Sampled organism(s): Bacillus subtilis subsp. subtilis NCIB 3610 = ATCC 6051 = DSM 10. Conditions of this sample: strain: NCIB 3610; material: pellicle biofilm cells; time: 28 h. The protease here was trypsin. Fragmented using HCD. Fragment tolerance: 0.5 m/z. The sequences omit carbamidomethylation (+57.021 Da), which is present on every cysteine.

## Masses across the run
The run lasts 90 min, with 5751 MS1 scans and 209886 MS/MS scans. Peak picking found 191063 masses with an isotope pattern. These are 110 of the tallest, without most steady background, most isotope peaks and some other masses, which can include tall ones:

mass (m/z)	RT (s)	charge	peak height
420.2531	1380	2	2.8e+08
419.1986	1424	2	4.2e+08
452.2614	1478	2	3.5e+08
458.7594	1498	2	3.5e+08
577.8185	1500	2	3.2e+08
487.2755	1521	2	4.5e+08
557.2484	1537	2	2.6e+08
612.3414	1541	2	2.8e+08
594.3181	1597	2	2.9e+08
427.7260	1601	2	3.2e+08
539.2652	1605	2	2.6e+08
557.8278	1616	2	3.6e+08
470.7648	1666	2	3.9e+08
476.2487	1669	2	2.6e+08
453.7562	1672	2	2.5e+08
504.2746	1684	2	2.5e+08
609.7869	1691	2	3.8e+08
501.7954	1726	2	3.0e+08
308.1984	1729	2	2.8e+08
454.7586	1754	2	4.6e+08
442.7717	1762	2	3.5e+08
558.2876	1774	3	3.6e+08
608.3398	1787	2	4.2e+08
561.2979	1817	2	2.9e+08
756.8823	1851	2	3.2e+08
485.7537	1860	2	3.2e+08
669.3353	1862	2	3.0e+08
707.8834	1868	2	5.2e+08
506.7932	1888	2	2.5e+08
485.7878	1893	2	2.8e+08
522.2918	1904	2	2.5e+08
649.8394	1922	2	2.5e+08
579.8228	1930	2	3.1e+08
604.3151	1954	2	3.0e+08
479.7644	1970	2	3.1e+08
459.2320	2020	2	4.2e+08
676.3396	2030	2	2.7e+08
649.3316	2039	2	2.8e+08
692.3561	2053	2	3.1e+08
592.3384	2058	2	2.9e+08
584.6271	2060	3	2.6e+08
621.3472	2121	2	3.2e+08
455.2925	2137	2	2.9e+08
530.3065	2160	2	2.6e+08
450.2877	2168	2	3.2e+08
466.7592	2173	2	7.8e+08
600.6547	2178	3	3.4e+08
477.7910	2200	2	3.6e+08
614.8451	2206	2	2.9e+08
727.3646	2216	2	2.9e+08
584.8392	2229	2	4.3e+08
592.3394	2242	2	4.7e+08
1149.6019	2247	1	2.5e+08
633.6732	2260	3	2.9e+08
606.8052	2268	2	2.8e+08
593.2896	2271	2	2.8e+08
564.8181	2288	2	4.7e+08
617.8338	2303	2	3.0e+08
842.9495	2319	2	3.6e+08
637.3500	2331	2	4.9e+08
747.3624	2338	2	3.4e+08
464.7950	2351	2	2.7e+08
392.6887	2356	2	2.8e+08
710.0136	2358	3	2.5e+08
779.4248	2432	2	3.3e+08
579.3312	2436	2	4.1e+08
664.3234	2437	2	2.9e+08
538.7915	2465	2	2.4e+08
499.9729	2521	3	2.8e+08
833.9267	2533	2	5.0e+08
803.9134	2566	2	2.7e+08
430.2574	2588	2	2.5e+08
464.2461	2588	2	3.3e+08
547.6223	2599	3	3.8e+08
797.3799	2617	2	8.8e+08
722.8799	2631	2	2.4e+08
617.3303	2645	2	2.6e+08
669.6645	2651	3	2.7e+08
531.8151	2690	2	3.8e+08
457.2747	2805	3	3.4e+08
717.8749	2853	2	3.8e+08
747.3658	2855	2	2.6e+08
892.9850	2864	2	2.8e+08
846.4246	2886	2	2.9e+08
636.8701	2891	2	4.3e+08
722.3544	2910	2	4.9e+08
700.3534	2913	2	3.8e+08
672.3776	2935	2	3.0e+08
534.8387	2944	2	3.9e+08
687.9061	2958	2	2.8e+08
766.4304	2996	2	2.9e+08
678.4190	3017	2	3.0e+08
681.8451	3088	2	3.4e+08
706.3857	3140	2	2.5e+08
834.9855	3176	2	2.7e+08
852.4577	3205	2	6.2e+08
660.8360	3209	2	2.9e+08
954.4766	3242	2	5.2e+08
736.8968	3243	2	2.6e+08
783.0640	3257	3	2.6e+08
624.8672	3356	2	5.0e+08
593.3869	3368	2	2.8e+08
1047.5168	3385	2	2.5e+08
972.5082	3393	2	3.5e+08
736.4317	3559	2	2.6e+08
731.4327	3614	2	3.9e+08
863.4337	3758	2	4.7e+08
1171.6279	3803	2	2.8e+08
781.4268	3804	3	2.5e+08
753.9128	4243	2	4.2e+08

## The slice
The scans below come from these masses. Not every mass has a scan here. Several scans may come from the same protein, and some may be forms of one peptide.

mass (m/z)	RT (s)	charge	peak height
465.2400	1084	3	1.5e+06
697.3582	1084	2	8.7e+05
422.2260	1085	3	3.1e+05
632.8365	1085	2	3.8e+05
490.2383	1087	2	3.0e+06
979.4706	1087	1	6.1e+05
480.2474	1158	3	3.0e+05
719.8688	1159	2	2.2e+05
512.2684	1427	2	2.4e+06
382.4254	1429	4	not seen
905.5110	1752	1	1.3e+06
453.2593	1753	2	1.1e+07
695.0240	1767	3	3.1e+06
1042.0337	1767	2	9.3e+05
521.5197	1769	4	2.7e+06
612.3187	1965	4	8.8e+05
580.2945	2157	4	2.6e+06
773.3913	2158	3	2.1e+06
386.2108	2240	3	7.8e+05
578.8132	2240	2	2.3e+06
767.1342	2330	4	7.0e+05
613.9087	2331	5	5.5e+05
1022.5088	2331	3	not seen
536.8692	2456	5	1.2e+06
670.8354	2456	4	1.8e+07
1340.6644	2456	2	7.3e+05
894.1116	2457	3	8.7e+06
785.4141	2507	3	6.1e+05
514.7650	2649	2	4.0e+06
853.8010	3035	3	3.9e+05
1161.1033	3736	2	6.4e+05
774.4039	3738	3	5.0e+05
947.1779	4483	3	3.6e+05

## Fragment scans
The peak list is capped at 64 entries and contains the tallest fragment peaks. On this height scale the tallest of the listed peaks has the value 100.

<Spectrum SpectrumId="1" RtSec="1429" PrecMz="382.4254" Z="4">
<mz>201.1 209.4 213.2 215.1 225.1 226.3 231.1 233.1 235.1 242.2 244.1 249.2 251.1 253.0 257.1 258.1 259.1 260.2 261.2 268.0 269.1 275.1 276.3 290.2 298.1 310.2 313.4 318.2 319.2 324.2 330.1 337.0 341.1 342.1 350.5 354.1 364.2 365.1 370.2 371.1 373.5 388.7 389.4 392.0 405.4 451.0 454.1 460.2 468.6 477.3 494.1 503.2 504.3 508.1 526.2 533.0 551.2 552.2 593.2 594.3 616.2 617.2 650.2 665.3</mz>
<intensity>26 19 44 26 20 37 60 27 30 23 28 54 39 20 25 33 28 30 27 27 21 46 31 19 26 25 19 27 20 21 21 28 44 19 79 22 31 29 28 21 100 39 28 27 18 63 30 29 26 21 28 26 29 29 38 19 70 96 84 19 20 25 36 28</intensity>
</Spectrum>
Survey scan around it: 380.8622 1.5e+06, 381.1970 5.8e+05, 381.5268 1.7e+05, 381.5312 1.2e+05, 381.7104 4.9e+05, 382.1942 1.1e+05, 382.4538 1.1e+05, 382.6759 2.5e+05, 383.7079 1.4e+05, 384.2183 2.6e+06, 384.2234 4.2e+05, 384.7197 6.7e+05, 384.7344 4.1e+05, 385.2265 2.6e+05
Candidate sequences: not identified

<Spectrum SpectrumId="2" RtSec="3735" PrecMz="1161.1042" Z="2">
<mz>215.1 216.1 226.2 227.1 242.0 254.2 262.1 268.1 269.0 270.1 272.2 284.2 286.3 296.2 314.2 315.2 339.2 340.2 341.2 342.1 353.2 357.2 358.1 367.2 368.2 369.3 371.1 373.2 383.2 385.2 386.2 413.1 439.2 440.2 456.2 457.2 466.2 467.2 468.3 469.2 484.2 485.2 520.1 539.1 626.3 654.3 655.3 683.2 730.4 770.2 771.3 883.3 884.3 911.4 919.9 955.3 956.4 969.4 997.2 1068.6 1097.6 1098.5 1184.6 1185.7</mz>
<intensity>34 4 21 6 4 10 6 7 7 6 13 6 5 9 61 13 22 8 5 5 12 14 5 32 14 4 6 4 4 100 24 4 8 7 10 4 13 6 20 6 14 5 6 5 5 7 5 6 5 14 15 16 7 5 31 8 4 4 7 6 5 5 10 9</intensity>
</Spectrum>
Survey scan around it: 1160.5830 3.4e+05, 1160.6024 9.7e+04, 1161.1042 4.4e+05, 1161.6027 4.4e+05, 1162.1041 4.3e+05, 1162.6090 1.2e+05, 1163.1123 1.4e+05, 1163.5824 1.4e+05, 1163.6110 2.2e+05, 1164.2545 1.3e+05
Candidate sequences:
#1 TLVAVPQLEWSTIISYEEDK: almost certain
Protein: Uncharacterized protein YueH (yueH, O32093)
What each peak is: 385.2 (b4) | 314.2 (b3) | 215.1 (b2) | 367.2 (b4-18) | 919.9 (y15^2+) | 386.2 (b4 13C) | 883.3 (y7) | 770.2 (y6) | 357.2 (a4) | 484.2 (b5) | 466.2 (b5-18) | 1184.6 (y10) | 456.2 (a5) | 1185.7 (y10 13C) | 296.2 (b3-18) | 884.3 (y7 13C) | 262.1 (y2) | 520.1 (y4) | 683.2 (y5) | 467.2 (b5-18 13C) | 1097.6 (y9) | 485.2 (b5 13C) | 286.3 (a3) | 373.2 (y3-18)

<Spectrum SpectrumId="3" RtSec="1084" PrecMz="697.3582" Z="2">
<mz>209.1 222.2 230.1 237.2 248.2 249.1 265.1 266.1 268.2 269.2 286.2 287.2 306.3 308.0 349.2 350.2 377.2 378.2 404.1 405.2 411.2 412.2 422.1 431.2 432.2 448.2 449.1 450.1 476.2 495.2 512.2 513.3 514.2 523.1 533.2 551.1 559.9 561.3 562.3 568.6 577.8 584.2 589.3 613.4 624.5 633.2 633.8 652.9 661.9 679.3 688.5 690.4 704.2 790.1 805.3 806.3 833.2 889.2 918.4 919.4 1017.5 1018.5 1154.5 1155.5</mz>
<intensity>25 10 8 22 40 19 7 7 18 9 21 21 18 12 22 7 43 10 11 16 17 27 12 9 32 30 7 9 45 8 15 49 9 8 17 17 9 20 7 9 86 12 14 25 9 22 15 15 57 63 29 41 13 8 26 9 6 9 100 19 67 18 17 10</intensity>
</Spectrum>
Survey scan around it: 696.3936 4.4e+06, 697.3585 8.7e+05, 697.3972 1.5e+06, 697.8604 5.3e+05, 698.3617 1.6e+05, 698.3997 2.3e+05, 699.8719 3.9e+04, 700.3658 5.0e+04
Candidate sequences:
#1 APAHVIDEEREK: almost certain
Protein: Valine--tRNA ligase (valS, Q05873)
What each peak is: 918.4 (y7) | 577.8 (y9^2+) | 1017.5 (y8) | 661.9 (y11^2+) | 476.2 (b5) | 377.2 (b4) | 690.4 (y5) | 432.2 (y3) | 448.2 (a5) | 688.5 (precursor-18^2+) | 805.3 (y6) | 613.4 (y10^2+) | 349.2 (a4) | 561.3 (y4) | 919.4 (y7 13C) | 1018.5 (y8 13C) | 1154.5 (y9) | 589.3 (b6) | 378.2 (b4 13C) | 1155.5 (y9 13C) | 806.3 (y6 13C) | 559.9 (b10^2+) | 562.3 (y4 13C) | 833.2 (b8)

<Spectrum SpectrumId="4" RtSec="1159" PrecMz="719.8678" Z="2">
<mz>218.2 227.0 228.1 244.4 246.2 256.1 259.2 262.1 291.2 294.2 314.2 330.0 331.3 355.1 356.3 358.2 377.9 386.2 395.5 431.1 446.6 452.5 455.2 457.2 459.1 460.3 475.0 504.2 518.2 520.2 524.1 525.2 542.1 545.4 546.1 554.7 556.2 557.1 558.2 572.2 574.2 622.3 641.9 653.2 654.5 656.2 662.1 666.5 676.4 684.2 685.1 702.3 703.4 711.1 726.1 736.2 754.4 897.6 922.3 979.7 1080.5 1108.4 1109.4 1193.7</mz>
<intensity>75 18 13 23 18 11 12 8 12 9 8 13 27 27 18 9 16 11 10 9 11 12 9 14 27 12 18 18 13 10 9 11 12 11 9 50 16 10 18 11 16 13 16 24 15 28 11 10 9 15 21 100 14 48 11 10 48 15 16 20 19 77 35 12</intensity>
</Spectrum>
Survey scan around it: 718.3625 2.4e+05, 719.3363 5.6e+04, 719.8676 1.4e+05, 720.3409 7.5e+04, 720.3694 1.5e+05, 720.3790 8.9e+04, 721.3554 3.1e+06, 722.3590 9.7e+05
Candidate sequences:
#1 RHTEETPAGELAK: almost certain
Protein: Uncharacterized protein YueH (yueH, O32093)
What each peak is: 1108.4 (b10) | 218.2 (y2) | 554.7 (b10^2+) | 711.1 (precursor-18^2+) | 754.4 (b6) | 1109.4 (b10 13C) | 331.3 (y3) | 653.2 (b5) | 922.3 (b8) | 641.9 (y12^2+) | 294.2 (b2) | 524.1 (b4) | 314.2 (y3-17)

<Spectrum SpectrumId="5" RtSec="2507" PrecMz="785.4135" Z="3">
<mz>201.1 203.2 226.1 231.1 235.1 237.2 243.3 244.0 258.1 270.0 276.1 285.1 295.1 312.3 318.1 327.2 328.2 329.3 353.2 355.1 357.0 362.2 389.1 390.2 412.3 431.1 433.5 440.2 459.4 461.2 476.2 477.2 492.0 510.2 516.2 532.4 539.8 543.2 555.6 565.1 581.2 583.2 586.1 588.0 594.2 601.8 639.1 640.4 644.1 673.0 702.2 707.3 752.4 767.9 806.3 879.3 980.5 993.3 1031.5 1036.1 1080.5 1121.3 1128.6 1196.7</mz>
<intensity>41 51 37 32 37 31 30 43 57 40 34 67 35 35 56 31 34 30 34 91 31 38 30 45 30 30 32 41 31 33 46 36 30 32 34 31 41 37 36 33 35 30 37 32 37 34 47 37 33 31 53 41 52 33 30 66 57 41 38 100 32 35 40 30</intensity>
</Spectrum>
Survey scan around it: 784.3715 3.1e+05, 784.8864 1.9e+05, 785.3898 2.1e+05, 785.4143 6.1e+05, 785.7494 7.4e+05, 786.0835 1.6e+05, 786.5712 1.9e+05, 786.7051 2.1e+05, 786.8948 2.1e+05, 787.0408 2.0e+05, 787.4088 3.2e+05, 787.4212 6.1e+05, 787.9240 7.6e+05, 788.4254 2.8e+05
Candidate sequences:
#1 LGNPTYVATNKN[Deamidated]NTILYSIEK: about even
#2 LGNPTYVATN[Deamidated]KNNTILYSIEK: less likely
#3 LGNPTYVATNKNN[Deamidated]TILYSIEK: less likely
Protein: 6-phosphogluconolactonase (pgl, O34499)
What each peak is, taking the likeliest candidate: 285.1 (b3) | 752.4 (y6) | 476.2 (y4) | 1031.5 (b10) | 1121.3 (y20^2+) | 516.2 (b10^2+) | 276.1 (y2) | 1080.5 (y9) | 389.1 (y3)

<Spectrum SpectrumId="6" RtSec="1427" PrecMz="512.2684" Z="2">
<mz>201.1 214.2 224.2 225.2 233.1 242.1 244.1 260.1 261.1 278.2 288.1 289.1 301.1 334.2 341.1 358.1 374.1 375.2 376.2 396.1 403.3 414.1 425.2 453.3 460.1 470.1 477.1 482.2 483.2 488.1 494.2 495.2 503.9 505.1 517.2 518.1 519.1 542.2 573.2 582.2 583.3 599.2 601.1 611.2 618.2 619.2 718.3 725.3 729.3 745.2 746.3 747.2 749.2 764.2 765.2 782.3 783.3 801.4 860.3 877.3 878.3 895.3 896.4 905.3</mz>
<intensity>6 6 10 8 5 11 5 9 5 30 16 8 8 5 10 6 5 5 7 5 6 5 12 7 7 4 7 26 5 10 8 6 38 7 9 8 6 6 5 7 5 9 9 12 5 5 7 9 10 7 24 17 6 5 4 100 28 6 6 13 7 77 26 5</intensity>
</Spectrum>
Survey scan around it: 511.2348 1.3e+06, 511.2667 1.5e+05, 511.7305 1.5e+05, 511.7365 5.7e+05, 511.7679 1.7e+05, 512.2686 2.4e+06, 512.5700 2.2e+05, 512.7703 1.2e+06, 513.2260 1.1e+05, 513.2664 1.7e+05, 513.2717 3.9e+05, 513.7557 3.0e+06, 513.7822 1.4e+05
Candidate sequences:
#1 KLGNEGFMK: almost certain
Protein: Valine--tRNA ligase (valS, Q05873)
What each peak is: 782.3 (y7) | 895.3 (y8) | 278.2 (y2) | 783.3 (y7 13C) | 482.2 (y4) | 896.4 (y8 13C) | 746.3 (b7) | 877.3 (b8) | 611.2 (y5) | 425.2 (y3) | 242.1 (b2) | 224.2 (b2-18) | 729.3 (b7-17) | 599.2 (b6) | 725.3 (y6) | 260.1 (y2-18) | 582.2 (b6-17) | 860.3 (b8-17) | 542.2 (b5) | 214.2 (a2) | 396.1 (b4-17) | 483.2 (y4 13C) | 764.2 (y7-18)

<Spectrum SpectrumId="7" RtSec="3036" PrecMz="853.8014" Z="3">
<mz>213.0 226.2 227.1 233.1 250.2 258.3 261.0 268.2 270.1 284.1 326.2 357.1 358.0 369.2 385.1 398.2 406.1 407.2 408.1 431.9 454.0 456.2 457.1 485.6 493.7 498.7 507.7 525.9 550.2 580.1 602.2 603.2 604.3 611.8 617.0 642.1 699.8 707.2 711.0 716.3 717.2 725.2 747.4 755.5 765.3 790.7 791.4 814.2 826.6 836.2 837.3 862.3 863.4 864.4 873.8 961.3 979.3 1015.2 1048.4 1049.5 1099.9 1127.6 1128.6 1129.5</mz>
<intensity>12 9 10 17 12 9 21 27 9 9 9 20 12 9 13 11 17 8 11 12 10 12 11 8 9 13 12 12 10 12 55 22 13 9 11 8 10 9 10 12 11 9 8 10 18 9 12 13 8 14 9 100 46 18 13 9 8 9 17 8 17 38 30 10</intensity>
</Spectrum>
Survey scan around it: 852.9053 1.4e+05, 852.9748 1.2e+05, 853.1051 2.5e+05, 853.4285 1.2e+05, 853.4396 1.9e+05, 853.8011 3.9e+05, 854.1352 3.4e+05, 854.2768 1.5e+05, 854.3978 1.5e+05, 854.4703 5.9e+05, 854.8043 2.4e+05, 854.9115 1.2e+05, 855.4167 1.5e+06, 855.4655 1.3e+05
Candidate sequences:
#1 DKETGRLTLLPSTVSVPYPVCVK: highly likely
Protein: 6-phosphogluconolactonase (pgl, O34499)
What each peak is: 862.3 (y7) | 602.2 (y5) | 863.4 (y7 13C) | 1127.6 (b10) | 1128.6 (b10 13C) | 603.2 (y5 13C) | 765.3 (y6) | 406.1 (y3) | 1048.4 (y9) | 507.7 (b9^2+) | 1015.2 (y18^2+) | 961.3 (y8) | 1049.5 (y9 13C) | 747.4 (b14-18^2+ or y6-18)

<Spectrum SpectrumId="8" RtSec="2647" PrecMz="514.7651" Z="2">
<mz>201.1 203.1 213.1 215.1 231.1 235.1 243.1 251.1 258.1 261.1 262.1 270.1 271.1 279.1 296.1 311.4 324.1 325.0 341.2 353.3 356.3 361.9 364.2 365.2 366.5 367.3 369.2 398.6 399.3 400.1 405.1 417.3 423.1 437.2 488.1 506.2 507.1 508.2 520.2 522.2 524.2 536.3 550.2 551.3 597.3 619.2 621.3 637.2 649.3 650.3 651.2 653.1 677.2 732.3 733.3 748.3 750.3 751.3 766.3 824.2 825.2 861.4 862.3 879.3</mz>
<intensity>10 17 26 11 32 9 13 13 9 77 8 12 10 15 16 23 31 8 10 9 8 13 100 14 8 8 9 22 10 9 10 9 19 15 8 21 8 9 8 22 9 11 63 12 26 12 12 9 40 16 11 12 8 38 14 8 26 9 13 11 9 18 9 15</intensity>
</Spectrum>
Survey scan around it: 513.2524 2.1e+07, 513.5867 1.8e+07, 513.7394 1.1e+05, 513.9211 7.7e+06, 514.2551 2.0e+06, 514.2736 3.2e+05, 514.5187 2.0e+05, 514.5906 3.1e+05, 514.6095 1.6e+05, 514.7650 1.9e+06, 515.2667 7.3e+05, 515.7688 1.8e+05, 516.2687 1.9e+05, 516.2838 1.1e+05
Candidate sequences:
#1 IIHWVTEM: almost certain
Protein: Uncharacterized protein YueH (yueH, O32093)
What each peak is: 364.2 (b3) | 550.2 (b4) | 649.3 (b5) | 732.3 (b6-18) | 750.3 (b6) | 861.4 (b7-18) | 650.3 (b5 13C) | 879.3 (b7) | 279.1 (y2) | 733.3 (b6-18 13C) | 365.2 (b3 13C) | 551.3 (b4 13C) | 862.3 (b7-18 13C) | 751.3 (b6 13C)

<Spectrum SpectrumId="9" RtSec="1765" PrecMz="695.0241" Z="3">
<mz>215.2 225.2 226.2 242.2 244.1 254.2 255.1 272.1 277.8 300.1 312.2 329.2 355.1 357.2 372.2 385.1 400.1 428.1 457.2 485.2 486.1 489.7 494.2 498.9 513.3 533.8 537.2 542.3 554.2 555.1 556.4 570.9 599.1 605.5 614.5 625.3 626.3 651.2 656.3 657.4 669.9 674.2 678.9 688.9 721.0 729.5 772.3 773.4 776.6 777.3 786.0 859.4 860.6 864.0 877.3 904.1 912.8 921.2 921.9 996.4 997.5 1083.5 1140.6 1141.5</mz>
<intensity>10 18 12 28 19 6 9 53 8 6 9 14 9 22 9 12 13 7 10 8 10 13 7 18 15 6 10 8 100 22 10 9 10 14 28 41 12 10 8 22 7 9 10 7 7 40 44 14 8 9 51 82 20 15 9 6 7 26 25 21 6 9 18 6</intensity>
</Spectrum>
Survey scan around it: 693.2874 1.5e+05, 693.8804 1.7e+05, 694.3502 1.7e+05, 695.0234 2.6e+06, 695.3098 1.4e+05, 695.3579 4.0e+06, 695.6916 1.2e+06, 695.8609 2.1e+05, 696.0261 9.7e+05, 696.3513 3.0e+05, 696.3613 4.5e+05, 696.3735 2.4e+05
Candidate sequences:
#1 LKDGVLTESGSHSFAPGAGPR: almost certain
Protein: 6-phosphogluconolactonase (pgl, O34499)
What each peak is: 554.2 (y6) | 859.4 (y9) | 272.1 (y2) | 786.0 (y16^2+) | 772.3 (y8) | 625.3 (y7) | 729.5 (y15^2+) | 242.2 (b2) | 614.5 (y13^2+) | 921.9 (y19^2+) | 357.2 (b3) | 555.1 (y6 13C) | 996.4 (y10) | 860.6 (y9 13C) | 498.9 (y10^2+) | 225.2 (b2-17) | 1140.6 (y12) | 513.3 (b5) | 864.0 (y18^2+) | 773.4 (y8 13C) | 329.2 (y3) | 400.1 (y4) | 678.9 (y14^2+) | 457.2 (y5) | 312.2 (y3-17) | 570.9 (y12^2+) | 255.1 (y2-17) | 1083.5 (y11) | 485.2 (a5) | 542.3 (y11^2+) | 656.3 (b13^2+) | 277.8 (y6^2+) | 688.9 (precursor-18^3+) | 669.9 (y14-18^2+) | 1141.5 (y12 13C) | 997.5 (y10 13C) | 254.2 (y2-18)

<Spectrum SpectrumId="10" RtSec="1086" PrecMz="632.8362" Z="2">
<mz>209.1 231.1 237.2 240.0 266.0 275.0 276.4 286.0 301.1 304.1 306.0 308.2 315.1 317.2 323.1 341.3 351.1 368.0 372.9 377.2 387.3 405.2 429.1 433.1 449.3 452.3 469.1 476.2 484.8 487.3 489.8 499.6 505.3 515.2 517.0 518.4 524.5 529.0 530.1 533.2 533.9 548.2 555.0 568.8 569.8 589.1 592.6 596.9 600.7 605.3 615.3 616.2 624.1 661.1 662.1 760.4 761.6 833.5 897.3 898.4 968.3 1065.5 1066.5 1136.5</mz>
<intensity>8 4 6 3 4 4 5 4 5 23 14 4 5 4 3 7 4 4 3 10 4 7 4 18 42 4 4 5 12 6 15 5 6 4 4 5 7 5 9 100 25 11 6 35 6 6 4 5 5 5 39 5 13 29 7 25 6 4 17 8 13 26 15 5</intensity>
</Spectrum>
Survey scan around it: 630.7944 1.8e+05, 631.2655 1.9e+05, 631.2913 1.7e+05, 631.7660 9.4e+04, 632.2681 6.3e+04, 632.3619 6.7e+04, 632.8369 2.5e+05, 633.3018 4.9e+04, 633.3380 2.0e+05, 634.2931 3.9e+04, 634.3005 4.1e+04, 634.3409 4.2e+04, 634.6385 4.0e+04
Candidate sequences:
#1 KAPAHVIDEER: almost certain
Protein: Valine--tRNA ligase (valS, Q05873)
What each peak is: 533.2 (y9^2+) | 449.3 (y7^2+) | 568.8 (y10^2+) | 661.1 (y5) | 1065.5 (y9) | 760.4 (y6) | 304.1 (y2) | 433.1 (y3) | 897.3 (y7) | 1066.5 (y9 13C) | 968.3 (y8) | 484.8 (y8^2+) | 548.2 (y4) | 530.1 (y4-18) | 898.4 (y7 13C) | 662.1 (y5 13C) | 761.6 (y6 13C) | 505.3 (b5) | 487.3 (b5-18) | 1136.5 (y10) | 351.1 (b4-17) | 286.0 (y2-18)

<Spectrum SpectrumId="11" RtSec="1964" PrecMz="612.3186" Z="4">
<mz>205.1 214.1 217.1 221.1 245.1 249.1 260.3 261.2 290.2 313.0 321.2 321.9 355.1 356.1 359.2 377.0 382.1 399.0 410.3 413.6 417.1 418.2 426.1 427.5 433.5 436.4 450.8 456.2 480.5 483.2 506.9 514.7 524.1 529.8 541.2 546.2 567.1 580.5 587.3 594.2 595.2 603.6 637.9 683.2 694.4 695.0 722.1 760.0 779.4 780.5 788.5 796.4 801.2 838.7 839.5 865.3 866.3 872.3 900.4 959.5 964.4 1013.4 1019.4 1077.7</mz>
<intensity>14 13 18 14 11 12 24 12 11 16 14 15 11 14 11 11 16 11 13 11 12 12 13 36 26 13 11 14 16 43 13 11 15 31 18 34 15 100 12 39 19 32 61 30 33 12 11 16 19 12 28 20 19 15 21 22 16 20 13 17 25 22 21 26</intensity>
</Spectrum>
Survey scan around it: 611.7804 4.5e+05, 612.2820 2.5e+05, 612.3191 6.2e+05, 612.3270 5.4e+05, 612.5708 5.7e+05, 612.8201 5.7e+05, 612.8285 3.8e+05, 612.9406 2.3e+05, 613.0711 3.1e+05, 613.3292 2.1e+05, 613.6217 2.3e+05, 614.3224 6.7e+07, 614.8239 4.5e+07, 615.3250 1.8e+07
Candidate sequences:
#1 KANINTQTGMITDVYLHENRK: almost certain
Protein: Uncharacterized protein YueH (yueH, O32093)
What each peak is: 637.9 (y10^2+) | 546.2 (y4) | 694.4 (y11^2+) | 529.8 (y8^2+ or b10^2+) | 683.2 (y5) | 788.5 (y13^2+) | 796.4 (y6) | 779.4 (y6-17 or y13-18^2+) | 541.2 (b5) | 959.5 (y7) | 760.0 (y12^2+) | 838.7 (y14^2+) | 321.9 (b6^2+) | 436.4 (b8^2+) | 214.1 (b4^2+) | 410.3 (b4-17) | 417.1 (y3) | 695.0 (b13^2+)

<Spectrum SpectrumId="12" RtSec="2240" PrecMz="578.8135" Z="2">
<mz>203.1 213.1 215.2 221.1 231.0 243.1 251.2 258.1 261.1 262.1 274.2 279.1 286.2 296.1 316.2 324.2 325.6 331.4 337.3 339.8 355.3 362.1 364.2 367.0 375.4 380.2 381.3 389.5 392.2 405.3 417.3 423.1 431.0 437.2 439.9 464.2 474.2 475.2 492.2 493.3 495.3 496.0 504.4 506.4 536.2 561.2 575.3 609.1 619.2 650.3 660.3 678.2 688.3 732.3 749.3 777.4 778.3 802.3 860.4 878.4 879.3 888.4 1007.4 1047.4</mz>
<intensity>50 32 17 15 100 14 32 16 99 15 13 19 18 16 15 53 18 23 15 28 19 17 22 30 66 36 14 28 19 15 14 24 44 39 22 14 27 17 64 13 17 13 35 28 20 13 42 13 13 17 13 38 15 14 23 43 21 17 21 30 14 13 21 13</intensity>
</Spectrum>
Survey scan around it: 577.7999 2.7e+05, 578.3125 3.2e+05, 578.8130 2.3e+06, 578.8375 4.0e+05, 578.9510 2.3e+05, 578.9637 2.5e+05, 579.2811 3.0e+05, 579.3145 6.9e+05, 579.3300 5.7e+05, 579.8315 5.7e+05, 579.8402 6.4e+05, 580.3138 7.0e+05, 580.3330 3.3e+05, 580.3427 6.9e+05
Compared with scan 8, the neutral mass is about 128.10 Da heavier. The peaks in common include that scan's y2. Shifted by that mass: that scan's b3 to 492.2 (b4 here), b4 to 678.2 (b5 here), b5 to 777.4 (b6 here), b6 to 878.4 (b7 here), b7 to 1007.4 (b8 here).
Candidate sequences:
#1 KIIHWVTEM: almost certain
Protein: Uncharacterized protein YueH (yueH, O32093)
What each peak is: 492.2 (b4) | 777.4 (b6) | 678.2 (b5) | 380.2 (y3) | 504.4 (b8^2+) | 878.4 (b7) | 474.2 (b4-18) | 860.4 (b7-18) | 1007.4 (b8) | 778.3 (b6 13C) | 355.3 (b3) | 279.1 (y2) | 802.3 (y6) | 362.1 (y3-18) | 650.3 (a5) | 337.3 (b3-18) | 879.3 (b7 13C) | 464.2 (a4) | 660.3 (b5-18) | 493.3 (b4 13C)

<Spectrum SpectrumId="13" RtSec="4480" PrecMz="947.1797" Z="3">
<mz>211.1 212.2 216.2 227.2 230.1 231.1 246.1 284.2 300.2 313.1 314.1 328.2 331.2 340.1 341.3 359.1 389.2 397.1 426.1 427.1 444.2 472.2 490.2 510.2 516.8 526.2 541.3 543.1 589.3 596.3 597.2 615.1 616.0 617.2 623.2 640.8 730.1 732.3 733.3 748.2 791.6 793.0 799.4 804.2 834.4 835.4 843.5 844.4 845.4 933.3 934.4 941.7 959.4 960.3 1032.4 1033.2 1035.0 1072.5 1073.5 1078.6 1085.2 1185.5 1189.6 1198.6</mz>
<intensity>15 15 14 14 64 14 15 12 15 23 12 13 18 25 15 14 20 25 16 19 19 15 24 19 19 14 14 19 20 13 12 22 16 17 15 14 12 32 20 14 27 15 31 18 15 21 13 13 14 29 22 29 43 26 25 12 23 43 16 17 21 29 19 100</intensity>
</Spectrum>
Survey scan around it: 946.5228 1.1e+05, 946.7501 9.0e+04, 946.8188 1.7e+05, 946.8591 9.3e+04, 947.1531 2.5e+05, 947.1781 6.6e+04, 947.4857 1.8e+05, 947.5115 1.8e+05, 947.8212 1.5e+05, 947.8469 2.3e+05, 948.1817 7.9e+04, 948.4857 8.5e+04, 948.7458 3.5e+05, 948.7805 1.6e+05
Candidate sequences:
#1 AM[Oxidation]TAVVSGAEVILPLEGLINIDEEIAR: almost certain
Protein: Valine--tRNA ligase (valS, Q05873)
What each peak is: 1072.5 (y9) | 959.4 (y8) | 732.3 (y6) | 799.4 (b16^2+) | 1185.5 (y10) | 933.3 (b10) | 791.6 (y14^2+) | 960.3 (y8 13C) | 1032.4 (b11) | 490.2 (b5) | 589.3 (b6) | 617.2 (y5) | 1073.5 (y9 13C) | 246.1 (y2) | 845.4 (y7) | 359.1 (y3)

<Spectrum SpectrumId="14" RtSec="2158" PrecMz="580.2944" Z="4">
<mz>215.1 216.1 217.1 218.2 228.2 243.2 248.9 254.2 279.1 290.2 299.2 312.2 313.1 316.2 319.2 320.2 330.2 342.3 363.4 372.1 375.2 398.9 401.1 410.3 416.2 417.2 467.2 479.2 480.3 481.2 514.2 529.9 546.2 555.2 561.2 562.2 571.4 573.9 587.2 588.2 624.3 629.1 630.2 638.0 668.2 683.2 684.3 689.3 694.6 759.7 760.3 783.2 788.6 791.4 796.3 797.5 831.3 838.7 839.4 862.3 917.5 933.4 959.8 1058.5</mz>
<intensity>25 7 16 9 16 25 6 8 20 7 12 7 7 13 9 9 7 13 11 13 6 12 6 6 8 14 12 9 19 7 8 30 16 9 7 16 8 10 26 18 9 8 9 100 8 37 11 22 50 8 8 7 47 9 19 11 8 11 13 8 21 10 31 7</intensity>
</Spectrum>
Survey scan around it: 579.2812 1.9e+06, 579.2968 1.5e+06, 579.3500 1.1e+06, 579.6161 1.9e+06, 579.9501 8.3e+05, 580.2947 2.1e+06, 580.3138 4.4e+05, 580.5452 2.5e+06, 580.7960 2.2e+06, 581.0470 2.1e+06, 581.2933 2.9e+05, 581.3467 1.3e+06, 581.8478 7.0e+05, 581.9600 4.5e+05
Against scan 11, the neutral mass is about 128.10 Da lighter. Recurring here: scan 11's y4, y5, y6, y7, y10^2+, y11^2+, y12^2+ and y13^2+.
Candidate sequences:
#1 ANINTQTGMITDVYLHENRK: almost certain
Protein: Uncharacterized protein YueH (yueH, O32093)
What each peak is: 638.0 (y10^2+) | 694.6 (y11^2+) | 788.6 (y13^2+) | 683.2 (y5) | 959.8 (y7) | 529.9 (y8^2+) | 587.2 (y9^2+) | 796.3 (y6) | 480.3 (y7^2+) | 546.2 (y4) | 417.2 (y3) | 342.3 (y5^2+) | 839.4 (y14^2+) | 299.2 (b3) | 398.9 (y6^2+) | 797.5 (y6 13C) | 684.3 (y5 13C) | 624.3 (b6-18) | 514.2 (b5) | 760.3 (y12^2+) | 783.2 (b8-17) | 1058.5 (y8)

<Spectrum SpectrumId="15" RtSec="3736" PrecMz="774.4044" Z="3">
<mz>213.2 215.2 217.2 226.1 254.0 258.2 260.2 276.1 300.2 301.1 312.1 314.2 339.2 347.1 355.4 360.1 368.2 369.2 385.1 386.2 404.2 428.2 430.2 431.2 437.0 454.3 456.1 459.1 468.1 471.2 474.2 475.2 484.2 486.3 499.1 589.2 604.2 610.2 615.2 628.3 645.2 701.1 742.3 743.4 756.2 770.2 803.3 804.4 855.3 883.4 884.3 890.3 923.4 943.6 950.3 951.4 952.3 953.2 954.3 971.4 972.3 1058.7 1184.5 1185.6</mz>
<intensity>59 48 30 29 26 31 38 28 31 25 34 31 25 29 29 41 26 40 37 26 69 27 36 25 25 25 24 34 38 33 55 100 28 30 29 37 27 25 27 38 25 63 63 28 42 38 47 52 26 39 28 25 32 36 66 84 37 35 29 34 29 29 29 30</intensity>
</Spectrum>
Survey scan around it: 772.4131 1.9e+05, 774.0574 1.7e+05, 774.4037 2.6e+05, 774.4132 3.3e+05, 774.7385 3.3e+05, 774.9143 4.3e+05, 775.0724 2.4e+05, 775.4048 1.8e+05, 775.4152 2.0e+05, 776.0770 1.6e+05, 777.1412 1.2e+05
Same neutral mass as scan 2, at another charge and at about the same time. Recurring here: that scan's b2, b3, b4, b5, y6, y7 and y10.
Candidate sequences:
#1 TLVAVPQLEWSTIISYEEDK: almost certain
Protein: Uncharacterized protein YueH (yueH, O32093)
What each peak is: 951.4 (b9) | 215.2 (b2) | 883.4 (y7) | 770.2 (y6) | 952.3 (b9 13C) | 385.1 (b4) | 314.2 (b3) | 355.4 (b7^2+) | 1184.5 (y10) | 884.3 (y7 13C) | 484.2 (b5)

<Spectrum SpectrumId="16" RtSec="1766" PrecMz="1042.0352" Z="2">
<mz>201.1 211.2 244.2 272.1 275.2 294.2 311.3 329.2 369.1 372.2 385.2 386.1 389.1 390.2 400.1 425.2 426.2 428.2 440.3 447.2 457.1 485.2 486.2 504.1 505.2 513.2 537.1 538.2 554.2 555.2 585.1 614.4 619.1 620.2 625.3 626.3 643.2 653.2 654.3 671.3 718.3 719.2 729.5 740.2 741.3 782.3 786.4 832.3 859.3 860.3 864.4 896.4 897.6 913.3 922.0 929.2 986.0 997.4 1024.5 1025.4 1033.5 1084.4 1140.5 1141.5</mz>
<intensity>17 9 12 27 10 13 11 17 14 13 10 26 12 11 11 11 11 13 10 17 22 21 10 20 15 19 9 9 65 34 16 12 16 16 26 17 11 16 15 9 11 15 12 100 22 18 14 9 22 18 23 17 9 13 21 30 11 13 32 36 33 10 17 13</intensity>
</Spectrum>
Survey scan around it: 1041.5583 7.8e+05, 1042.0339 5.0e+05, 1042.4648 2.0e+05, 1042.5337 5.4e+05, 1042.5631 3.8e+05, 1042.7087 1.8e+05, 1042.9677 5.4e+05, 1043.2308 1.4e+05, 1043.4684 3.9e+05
The same neutral mass as scan 9, in a different charge state and at about the same time. Shared peaks include scan 9's y2, y4, y5, y6, y7, y9, y12 and y13^2+.
Candidate sequences:
#1 LKDGVLTESGSHSFAPGAGPR: almost certain
Protein: 6-phosphogluconolactonase (pgl, O34499)
What each peak is: 554.2 (y6) | 272.1 (y2) | 625.3 (y7) | 386.1 (a4) | 457.1 (y5) | 859.3 (y9) | 485.2 (a5) | 513.2 (b5) | 329.2 (a3 or y3) | 626.3 (b6) | 1140.5 (y12) | 1141.5 (y12 13C) | 614.4 (y13^2+) | 400.1 (y4)

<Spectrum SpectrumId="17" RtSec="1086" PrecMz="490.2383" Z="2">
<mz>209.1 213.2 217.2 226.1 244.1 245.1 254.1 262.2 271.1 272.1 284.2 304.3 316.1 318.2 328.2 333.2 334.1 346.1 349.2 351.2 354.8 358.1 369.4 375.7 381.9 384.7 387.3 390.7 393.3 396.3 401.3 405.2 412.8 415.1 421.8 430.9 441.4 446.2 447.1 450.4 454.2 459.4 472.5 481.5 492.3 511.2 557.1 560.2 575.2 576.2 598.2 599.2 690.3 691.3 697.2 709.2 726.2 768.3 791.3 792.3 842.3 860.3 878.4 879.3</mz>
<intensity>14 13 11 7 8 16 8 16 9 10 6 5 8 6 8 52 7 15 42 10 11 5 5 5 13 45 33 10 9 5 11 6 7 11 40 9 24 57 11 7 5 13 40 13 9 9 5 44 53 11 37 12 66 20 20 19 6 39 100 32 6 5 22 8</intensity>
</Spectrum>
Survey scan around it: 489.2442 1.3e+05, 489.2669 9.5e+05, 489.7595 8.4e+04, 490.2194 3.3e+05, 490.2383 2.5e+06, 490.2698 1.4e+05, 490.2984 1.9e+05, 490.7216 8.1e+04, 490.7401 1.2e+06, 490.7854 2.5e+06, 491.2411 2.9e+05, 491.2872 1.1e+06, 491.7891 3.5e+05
Candidate sequences:
#1 TSTDEIASR: almost certain
Protein: Valine--tRNA ligase (valS, Q05873)
What each peak is: 791.3 (y7) | 690.3 (y6) | 446.2 (y4) | 575.2 (y5) | 333.2 (y3) | 792.3 (y7 13C) | 878.4 (y8) | 691.3 (y6 13C) | 262.2 (y2) | 245.1 (y2-17) | 576.2 (y5 13C) | 447.1 (y4 13C) | 272.1 (b3-18) | 316.1 (y3-17) | 244.1 (y2-18) | 879.3 (y8 13C) | 405.2 (b4) | 860.3 (y8-18) | 396.3 (y7^2+)

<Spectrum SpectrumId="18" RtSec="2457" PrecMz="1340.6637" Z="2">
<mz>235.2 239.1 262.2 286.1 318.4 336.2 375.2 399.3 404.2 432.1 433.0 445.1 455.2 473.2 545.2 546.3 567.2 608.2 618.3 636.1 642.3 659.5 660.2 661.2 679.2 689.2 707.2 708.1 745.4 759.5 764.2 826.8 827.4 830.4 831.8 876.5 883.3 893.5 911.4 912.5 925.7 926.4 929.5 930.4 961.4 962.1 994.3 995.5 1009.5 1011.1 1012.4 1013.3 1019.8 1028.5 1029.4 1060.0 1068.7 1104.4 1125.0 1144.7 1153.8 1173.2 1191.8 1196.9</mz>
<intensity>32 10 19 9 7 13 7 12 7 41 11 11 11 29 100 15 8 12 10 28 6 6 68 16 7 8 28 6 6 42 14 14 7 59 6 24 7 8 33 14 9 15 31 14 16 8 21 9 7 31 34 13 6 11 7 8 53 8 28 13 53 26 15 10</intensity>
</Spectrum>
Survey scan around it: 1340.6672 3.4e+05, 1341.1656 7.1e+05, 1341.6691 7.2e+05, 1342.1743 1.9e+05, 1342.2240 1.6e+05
Candidate sequences:
#1 PHTHYAGFTPEHNYVVAVDLGIDK: almost certain
Protein: 6-phosphogluconolactonase (pgl, O34499)
What each peak is: 545.2 (y5) | 660.2 (y6) | 830.4 (y8) | 1153.8 (b21^2+) | 1068.7 (b19^2+) | 759.5 (y7) | 432.1 (y4) | 1012.4 (b9) | 911.4 (b8) | 235.2 (b2) | 929.5 (y9) | 1011.1 (b18^2+) | 473.2 (b4) | 636.1 (b5) | 707.2 (b6) | 1125.0 (b20^2+) | 1173.2 (y21^2+) | 876.5 (b15^2+ or y16-18^2+) | 994.3 (b9-18) | 262.2 (y2) | 661.2 (y6 13C) | 961.4 (b17^2+) | 546.3 (y5 13C) | 1191.8 (y11) | 764.2 (b7) | 912.5 (b8 13C) | 930.4 (y9 13C) | 336.2 (b3) | 1013.3 (b9 13C) | 608.2 (a5) | 1028.5 (y10) | 455.2 (b4-18) | 445.1 (a4) | 433.0 (y4 13C) | 618.3 (b5-18) | 995.5 (b9-18 13C) | 689.2 (b6-18) | 893.5 (b8-18) | 375.2 (y3) | 883.3 (a8) | 1029.4 (y10 13C) | 679.2 (a6) | 708.1 (b6 13C) | 642.3 (y6-18) | 745.4 (b13^2+)

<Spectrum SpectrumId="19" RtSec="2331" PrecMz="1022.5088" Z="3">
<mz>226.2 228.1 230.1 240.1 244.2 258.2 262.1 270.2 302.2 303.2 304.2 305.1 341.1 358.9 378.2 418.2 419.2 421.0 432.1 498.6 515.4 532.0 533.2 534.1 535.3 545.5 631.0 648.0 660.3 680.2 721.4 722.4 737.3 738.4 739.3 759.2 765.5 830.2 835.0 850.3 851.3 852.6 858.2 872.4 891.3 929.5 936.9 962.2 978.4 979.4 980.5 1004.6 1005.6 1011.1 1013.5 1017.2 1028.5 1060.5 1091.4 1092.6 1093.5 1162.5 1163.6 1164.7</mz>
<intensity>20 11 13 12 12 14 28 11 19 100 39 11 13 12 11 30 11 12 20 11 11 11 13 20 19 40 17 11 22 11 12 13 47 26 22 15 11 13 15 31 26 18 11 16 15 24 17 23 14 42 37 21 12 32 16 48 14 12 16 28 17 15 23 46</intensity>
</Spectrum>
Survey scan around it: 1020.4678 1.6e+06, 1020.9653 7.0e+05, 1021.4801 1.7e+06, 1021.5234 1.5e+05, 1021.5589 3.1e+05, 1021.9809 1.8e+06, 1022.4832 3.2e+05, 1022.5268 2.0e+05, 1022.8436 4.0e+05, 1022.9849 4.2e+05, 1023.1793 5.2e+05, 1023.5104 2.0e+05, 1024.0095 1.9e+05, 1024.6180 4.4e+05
Against scan 18, the neutral mass is about 385.19 Da heavier. The peaks in common include that scan's y2, y4, y5, y6, y7, y9 and y10. Moved by the same mass: that scan's b3 to 721.4 (b6 here), b4 to 858.2 (b7 here), b6 to 1092.6 (b9 here).
Candidate sequences:
#1 QEKPHTHYAGFTPEHNYVVAVDLGIDK: almost certain
Protein: 6-phosphogluconolactonase (pgl, O34499)
What each peak is: 545.5 (y5) | 1092.6 (b9) | 262.1 (y2) | 929.5 (y9) | 660.3 (y6) | 432.1 (y4) | 936.9 (y25^3+) | 1093.5 (b9 13C) | 835.0 (y15^2+) | 759.2 (y7) | 1028.5 (y10) | 258.2 (b2) | 230.1 (a2) | 240.1 (b2-18) | 244.2 (y2-18) | 721.4 (b6) | 680.2 (b17^3+) | 858.2 (b7)

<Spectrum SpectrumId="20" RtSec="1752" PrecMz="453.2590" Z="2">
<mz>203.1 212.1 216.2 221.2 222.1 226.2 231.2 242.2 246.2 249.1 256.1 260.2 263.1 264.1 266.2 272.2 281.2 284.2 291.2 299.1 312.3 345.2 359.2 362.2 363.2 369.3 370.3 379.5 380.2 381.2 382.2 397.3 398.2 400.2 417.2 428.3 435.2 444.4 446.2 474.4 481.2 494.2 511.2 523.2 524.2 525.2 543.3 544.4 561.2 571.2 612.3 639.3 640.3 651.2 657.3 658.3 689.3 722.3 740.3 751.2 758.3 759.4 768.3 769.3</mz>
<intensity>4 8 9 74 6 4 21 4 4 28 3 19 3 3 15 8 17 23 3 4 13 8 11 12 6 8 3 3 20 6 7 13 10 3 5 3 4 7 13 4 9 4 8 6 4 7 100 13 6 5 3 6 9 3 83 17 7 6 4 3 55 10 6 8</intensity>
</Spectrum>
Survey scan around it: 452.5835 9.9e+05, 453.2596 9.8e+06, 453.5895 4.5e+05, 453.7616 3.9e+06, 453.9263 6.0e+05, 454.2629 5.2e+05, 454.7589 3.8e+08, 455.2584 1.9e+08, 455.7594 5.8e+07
Candidate sequences:
#1 FTNPSVLK: almost certain
Protein: Valine--tRNA ligase (valS, Q05873)
What each peak is: 543.3 (y5) | 657.3 (y6) | 221.2 (a2) | 758.3 (y7) | 249.1 (b2) | 231.2 (b2-18) | 260.2 (y2) | 658.3 (y6 13C) | 544.4 (y5 13C) | 446.2 (y4) | 359.2 (y3) | 759.4 (b7) | 640.3 (y6-17) | 345.2 (b3-18) | 525.2 (y5-18) | 639.3 (y6-18) | 242.2 (y2-18) | 428.3 (y4-18)

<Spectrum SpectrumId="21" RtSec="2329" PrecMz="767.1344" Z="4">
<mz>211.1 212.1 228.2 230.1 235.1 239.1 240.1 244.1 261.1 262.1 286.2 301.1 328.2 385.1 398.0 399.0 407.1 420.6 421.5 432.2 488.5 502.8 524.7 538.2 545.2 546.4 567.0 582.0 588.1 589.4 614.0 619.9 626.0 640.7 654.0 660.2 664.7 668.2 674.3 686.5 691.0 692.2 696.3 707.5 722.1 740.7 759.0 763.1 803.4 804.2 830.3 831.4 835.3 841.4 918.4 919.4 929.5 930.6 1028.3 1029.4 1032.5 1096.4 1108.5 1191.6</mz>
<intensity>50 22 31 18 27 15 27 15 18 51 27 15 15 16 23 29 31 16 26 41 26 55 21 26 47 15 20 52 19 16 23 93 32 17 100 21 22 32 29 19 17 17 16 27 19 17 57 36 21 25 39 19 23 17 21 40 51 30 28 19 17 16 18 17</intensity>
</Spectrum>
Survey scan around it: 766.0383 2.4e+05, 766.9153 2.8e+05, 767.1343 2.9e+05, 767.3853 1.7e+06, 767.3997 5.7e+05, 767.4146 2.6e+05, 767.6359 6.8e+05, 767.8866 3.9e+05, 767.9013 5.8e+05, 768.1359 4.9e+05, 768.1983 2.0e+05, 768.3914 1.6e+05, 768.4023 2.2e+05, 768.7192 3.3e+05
Same neutral mass as scan 19, at another charge and at about the same time. The peaks in common include scan 19's y2, y4, y5, y6, y9 and y10.
Candidate sequences:
#1 QEKPHTHYAGFTPEHNYVVAVDLGIDK: almost certain
Protein: 6-phosphogluconolactonase (pgl, O34499)
What each peak is: 262.1 (y2) | 929.5 (y9) | 545.2 (y5) | 432.2 (y4) | 830.3 (y8) | 930.6 (y9 13C) | 1028.3 (y10) | 803.4 (b14-18^2+) | 524.7 (y14^3+) | 660.2 (y6) | 722.1 (y13^2+) | 831.4 (y8 13C) | 1029.4 (y10 13C) | 230.1 (a2) | 841.4 (b7-17 or b22^3+) | 1191.6 (y11) | 546.4 (y5 13C) | 244.1 (y2-18)

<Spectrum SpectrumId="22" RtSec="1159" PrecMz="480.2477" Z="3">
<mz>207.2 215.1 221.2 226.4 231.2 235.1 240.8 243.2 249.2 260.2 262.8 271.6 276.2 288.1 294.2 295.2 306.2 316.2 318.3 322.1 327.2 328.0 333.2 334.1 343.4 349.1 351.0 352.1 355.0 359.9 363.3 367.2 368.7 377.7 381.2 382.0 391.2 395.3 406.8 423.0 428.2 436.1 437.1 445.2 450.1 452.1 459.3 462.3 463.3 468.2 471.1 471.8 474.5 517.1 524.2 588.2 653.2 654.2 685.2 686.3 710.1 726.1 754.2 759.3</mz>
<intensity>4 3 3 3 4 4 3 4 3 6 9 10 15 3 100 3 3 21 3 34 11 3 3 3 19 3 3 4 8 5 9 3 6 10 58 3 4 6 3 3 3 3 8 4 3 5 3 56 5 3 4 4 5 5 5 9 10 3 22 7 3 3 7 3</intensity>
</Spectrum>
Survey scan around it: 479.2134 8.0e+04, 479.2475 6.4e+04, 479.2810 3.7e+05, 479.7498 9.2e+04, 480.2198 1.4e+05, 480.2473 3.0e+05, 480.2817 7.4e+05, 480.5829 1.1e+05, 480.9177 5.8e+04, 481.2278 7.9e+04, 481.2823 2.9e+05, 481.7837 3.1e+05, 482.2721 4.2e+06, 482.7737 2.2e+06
Same neutral mass as scan 4, in a different charge state and at about the same time. Recurring here: scan 4's b2, b4, b5 and b6.
Candidate sequences:
#1 RHTEETPAGELAK: almost certain
Protein: Uncharacterized protein YueH (yueH, O32093)
What each peak is: 294.2 (b2) | 685.2 (y7) | 343.4 (y7^2+) | 327.2 (b5^2+ or b9^3+) | 653.2 (b5) | 377.7 (b6^2+) | 588.2 (y6) | 262.8 (b4^2+) | 686.3 (y7 13C) | 754.2 (b6) | 517.1 (y5) | 524.2 (b4) | 654.2 (b5 13C)

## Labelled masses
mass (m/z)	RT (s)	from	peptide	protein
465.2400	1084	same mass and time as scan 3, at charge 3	APAHVIDEEREK	valS
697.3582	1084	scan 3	APAHVIDEEREK	valS
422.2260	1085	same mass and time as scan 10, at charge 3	KAPAHVIDEER	valS
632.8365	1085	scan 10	KAPAHVIDEER	valS
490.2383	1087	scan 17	TSTDEIASR	valS
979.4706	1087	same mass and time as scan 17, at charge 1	TSTDEIASR	valS
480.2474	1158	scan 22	RHTEETPAGELAK	yueH
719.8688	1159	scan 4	RHTEETPAGELAK	yueH
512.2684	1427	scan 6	KLGNEGFMK	valS
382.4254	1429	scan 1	no label	-
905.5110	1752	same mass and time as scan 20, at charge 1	FTNPSVLK	valS
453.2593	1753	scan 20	FTNPSVLK	valS
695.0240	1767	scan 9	LKDGVLTESGSHSFAPGAGPR	pgl
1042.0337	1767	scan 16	LKDGVLTESGSHSFAPGAGPR	pgl
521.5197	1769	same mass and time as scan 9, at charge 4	LKDGVLTESGSHSFAPGAGPR	pgl
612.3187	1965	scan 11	KANINTQTGMITDVYLHENRK	yueH
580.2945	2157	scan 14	ANINTQTGMITDVYLHENRK	yueH
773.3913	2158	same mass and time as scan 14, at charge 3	ANINTQTGMITDVYLHENRK	yueH
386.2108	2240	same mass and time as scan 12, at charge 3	KIIHWVTEM	yueH
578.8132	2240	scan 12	KIIHWVTEM	yueH
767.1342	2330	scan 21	QEKPHTHYAGFTPEHNYVVAVDLGIDK	pgl
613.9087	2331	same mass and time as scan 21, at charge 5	QEKPHTHYAGFTPEHNYVVAVDLGIDK	pgl
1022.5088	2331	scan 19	QEKPHTHYAGFTPEHNYVVAVDLGIDK	pgl
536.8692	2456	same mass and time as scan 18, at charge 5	PHTHYAGFTPEHNYVVAVDLGIDK	pgl
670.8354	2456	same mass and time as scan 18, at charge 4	PHTHYAGFTPEHNYVVAVDLGIDK	pgl
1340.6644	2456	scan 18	PHTHYAGFTPEHNYVVAVDLGIDK	pgl
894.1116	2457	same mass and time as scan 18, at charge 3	PHTHYAGFTPEHNYVVAVDLGIDK	pgl
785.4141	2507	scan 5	LGNPTYVATNKN[Deamidated]NTILYSIEK (site uncertain)	pgl
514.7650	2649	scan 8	IIHWVTEM	yueH
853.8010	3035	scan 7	DKETGRLTLLPSTVSVPYPVCVK	pgl
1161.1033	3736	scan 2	TLVAVPQLEWSTIISYEEDK	yueH
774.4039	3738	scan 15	TLVAVPQLEWSTIISYEEDK	yueH
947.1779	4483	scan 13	AM[Oxidation]TAVVSGAEVILPLEGLINIDEEIAR	valS

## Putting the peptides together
- Scans 2, 4, 8, 11, 12, 14, 15 and 22: 6 peptides of Uncharacterized protein YueH (yueH, O32093). These scans cover residues 5-25, 29-48 and 61-82 of its 82 residues.
- Scans 3, 6, 10, 13, 17 and 20: 6 peptides of Valine--tRNA ligase (valS, Q05873). These scans cover residues 758-766, 777-784, 795-821 and 839-860 of its 880 residues.
- Scans 5, 7, 9, 16, 18, 19 and 21: 5 peptides of 6-phosphogluconolactonase (pgl, O34499). These scans cover residues 40-60, 143-169, 175-195 and 322-344 of its 349 residues.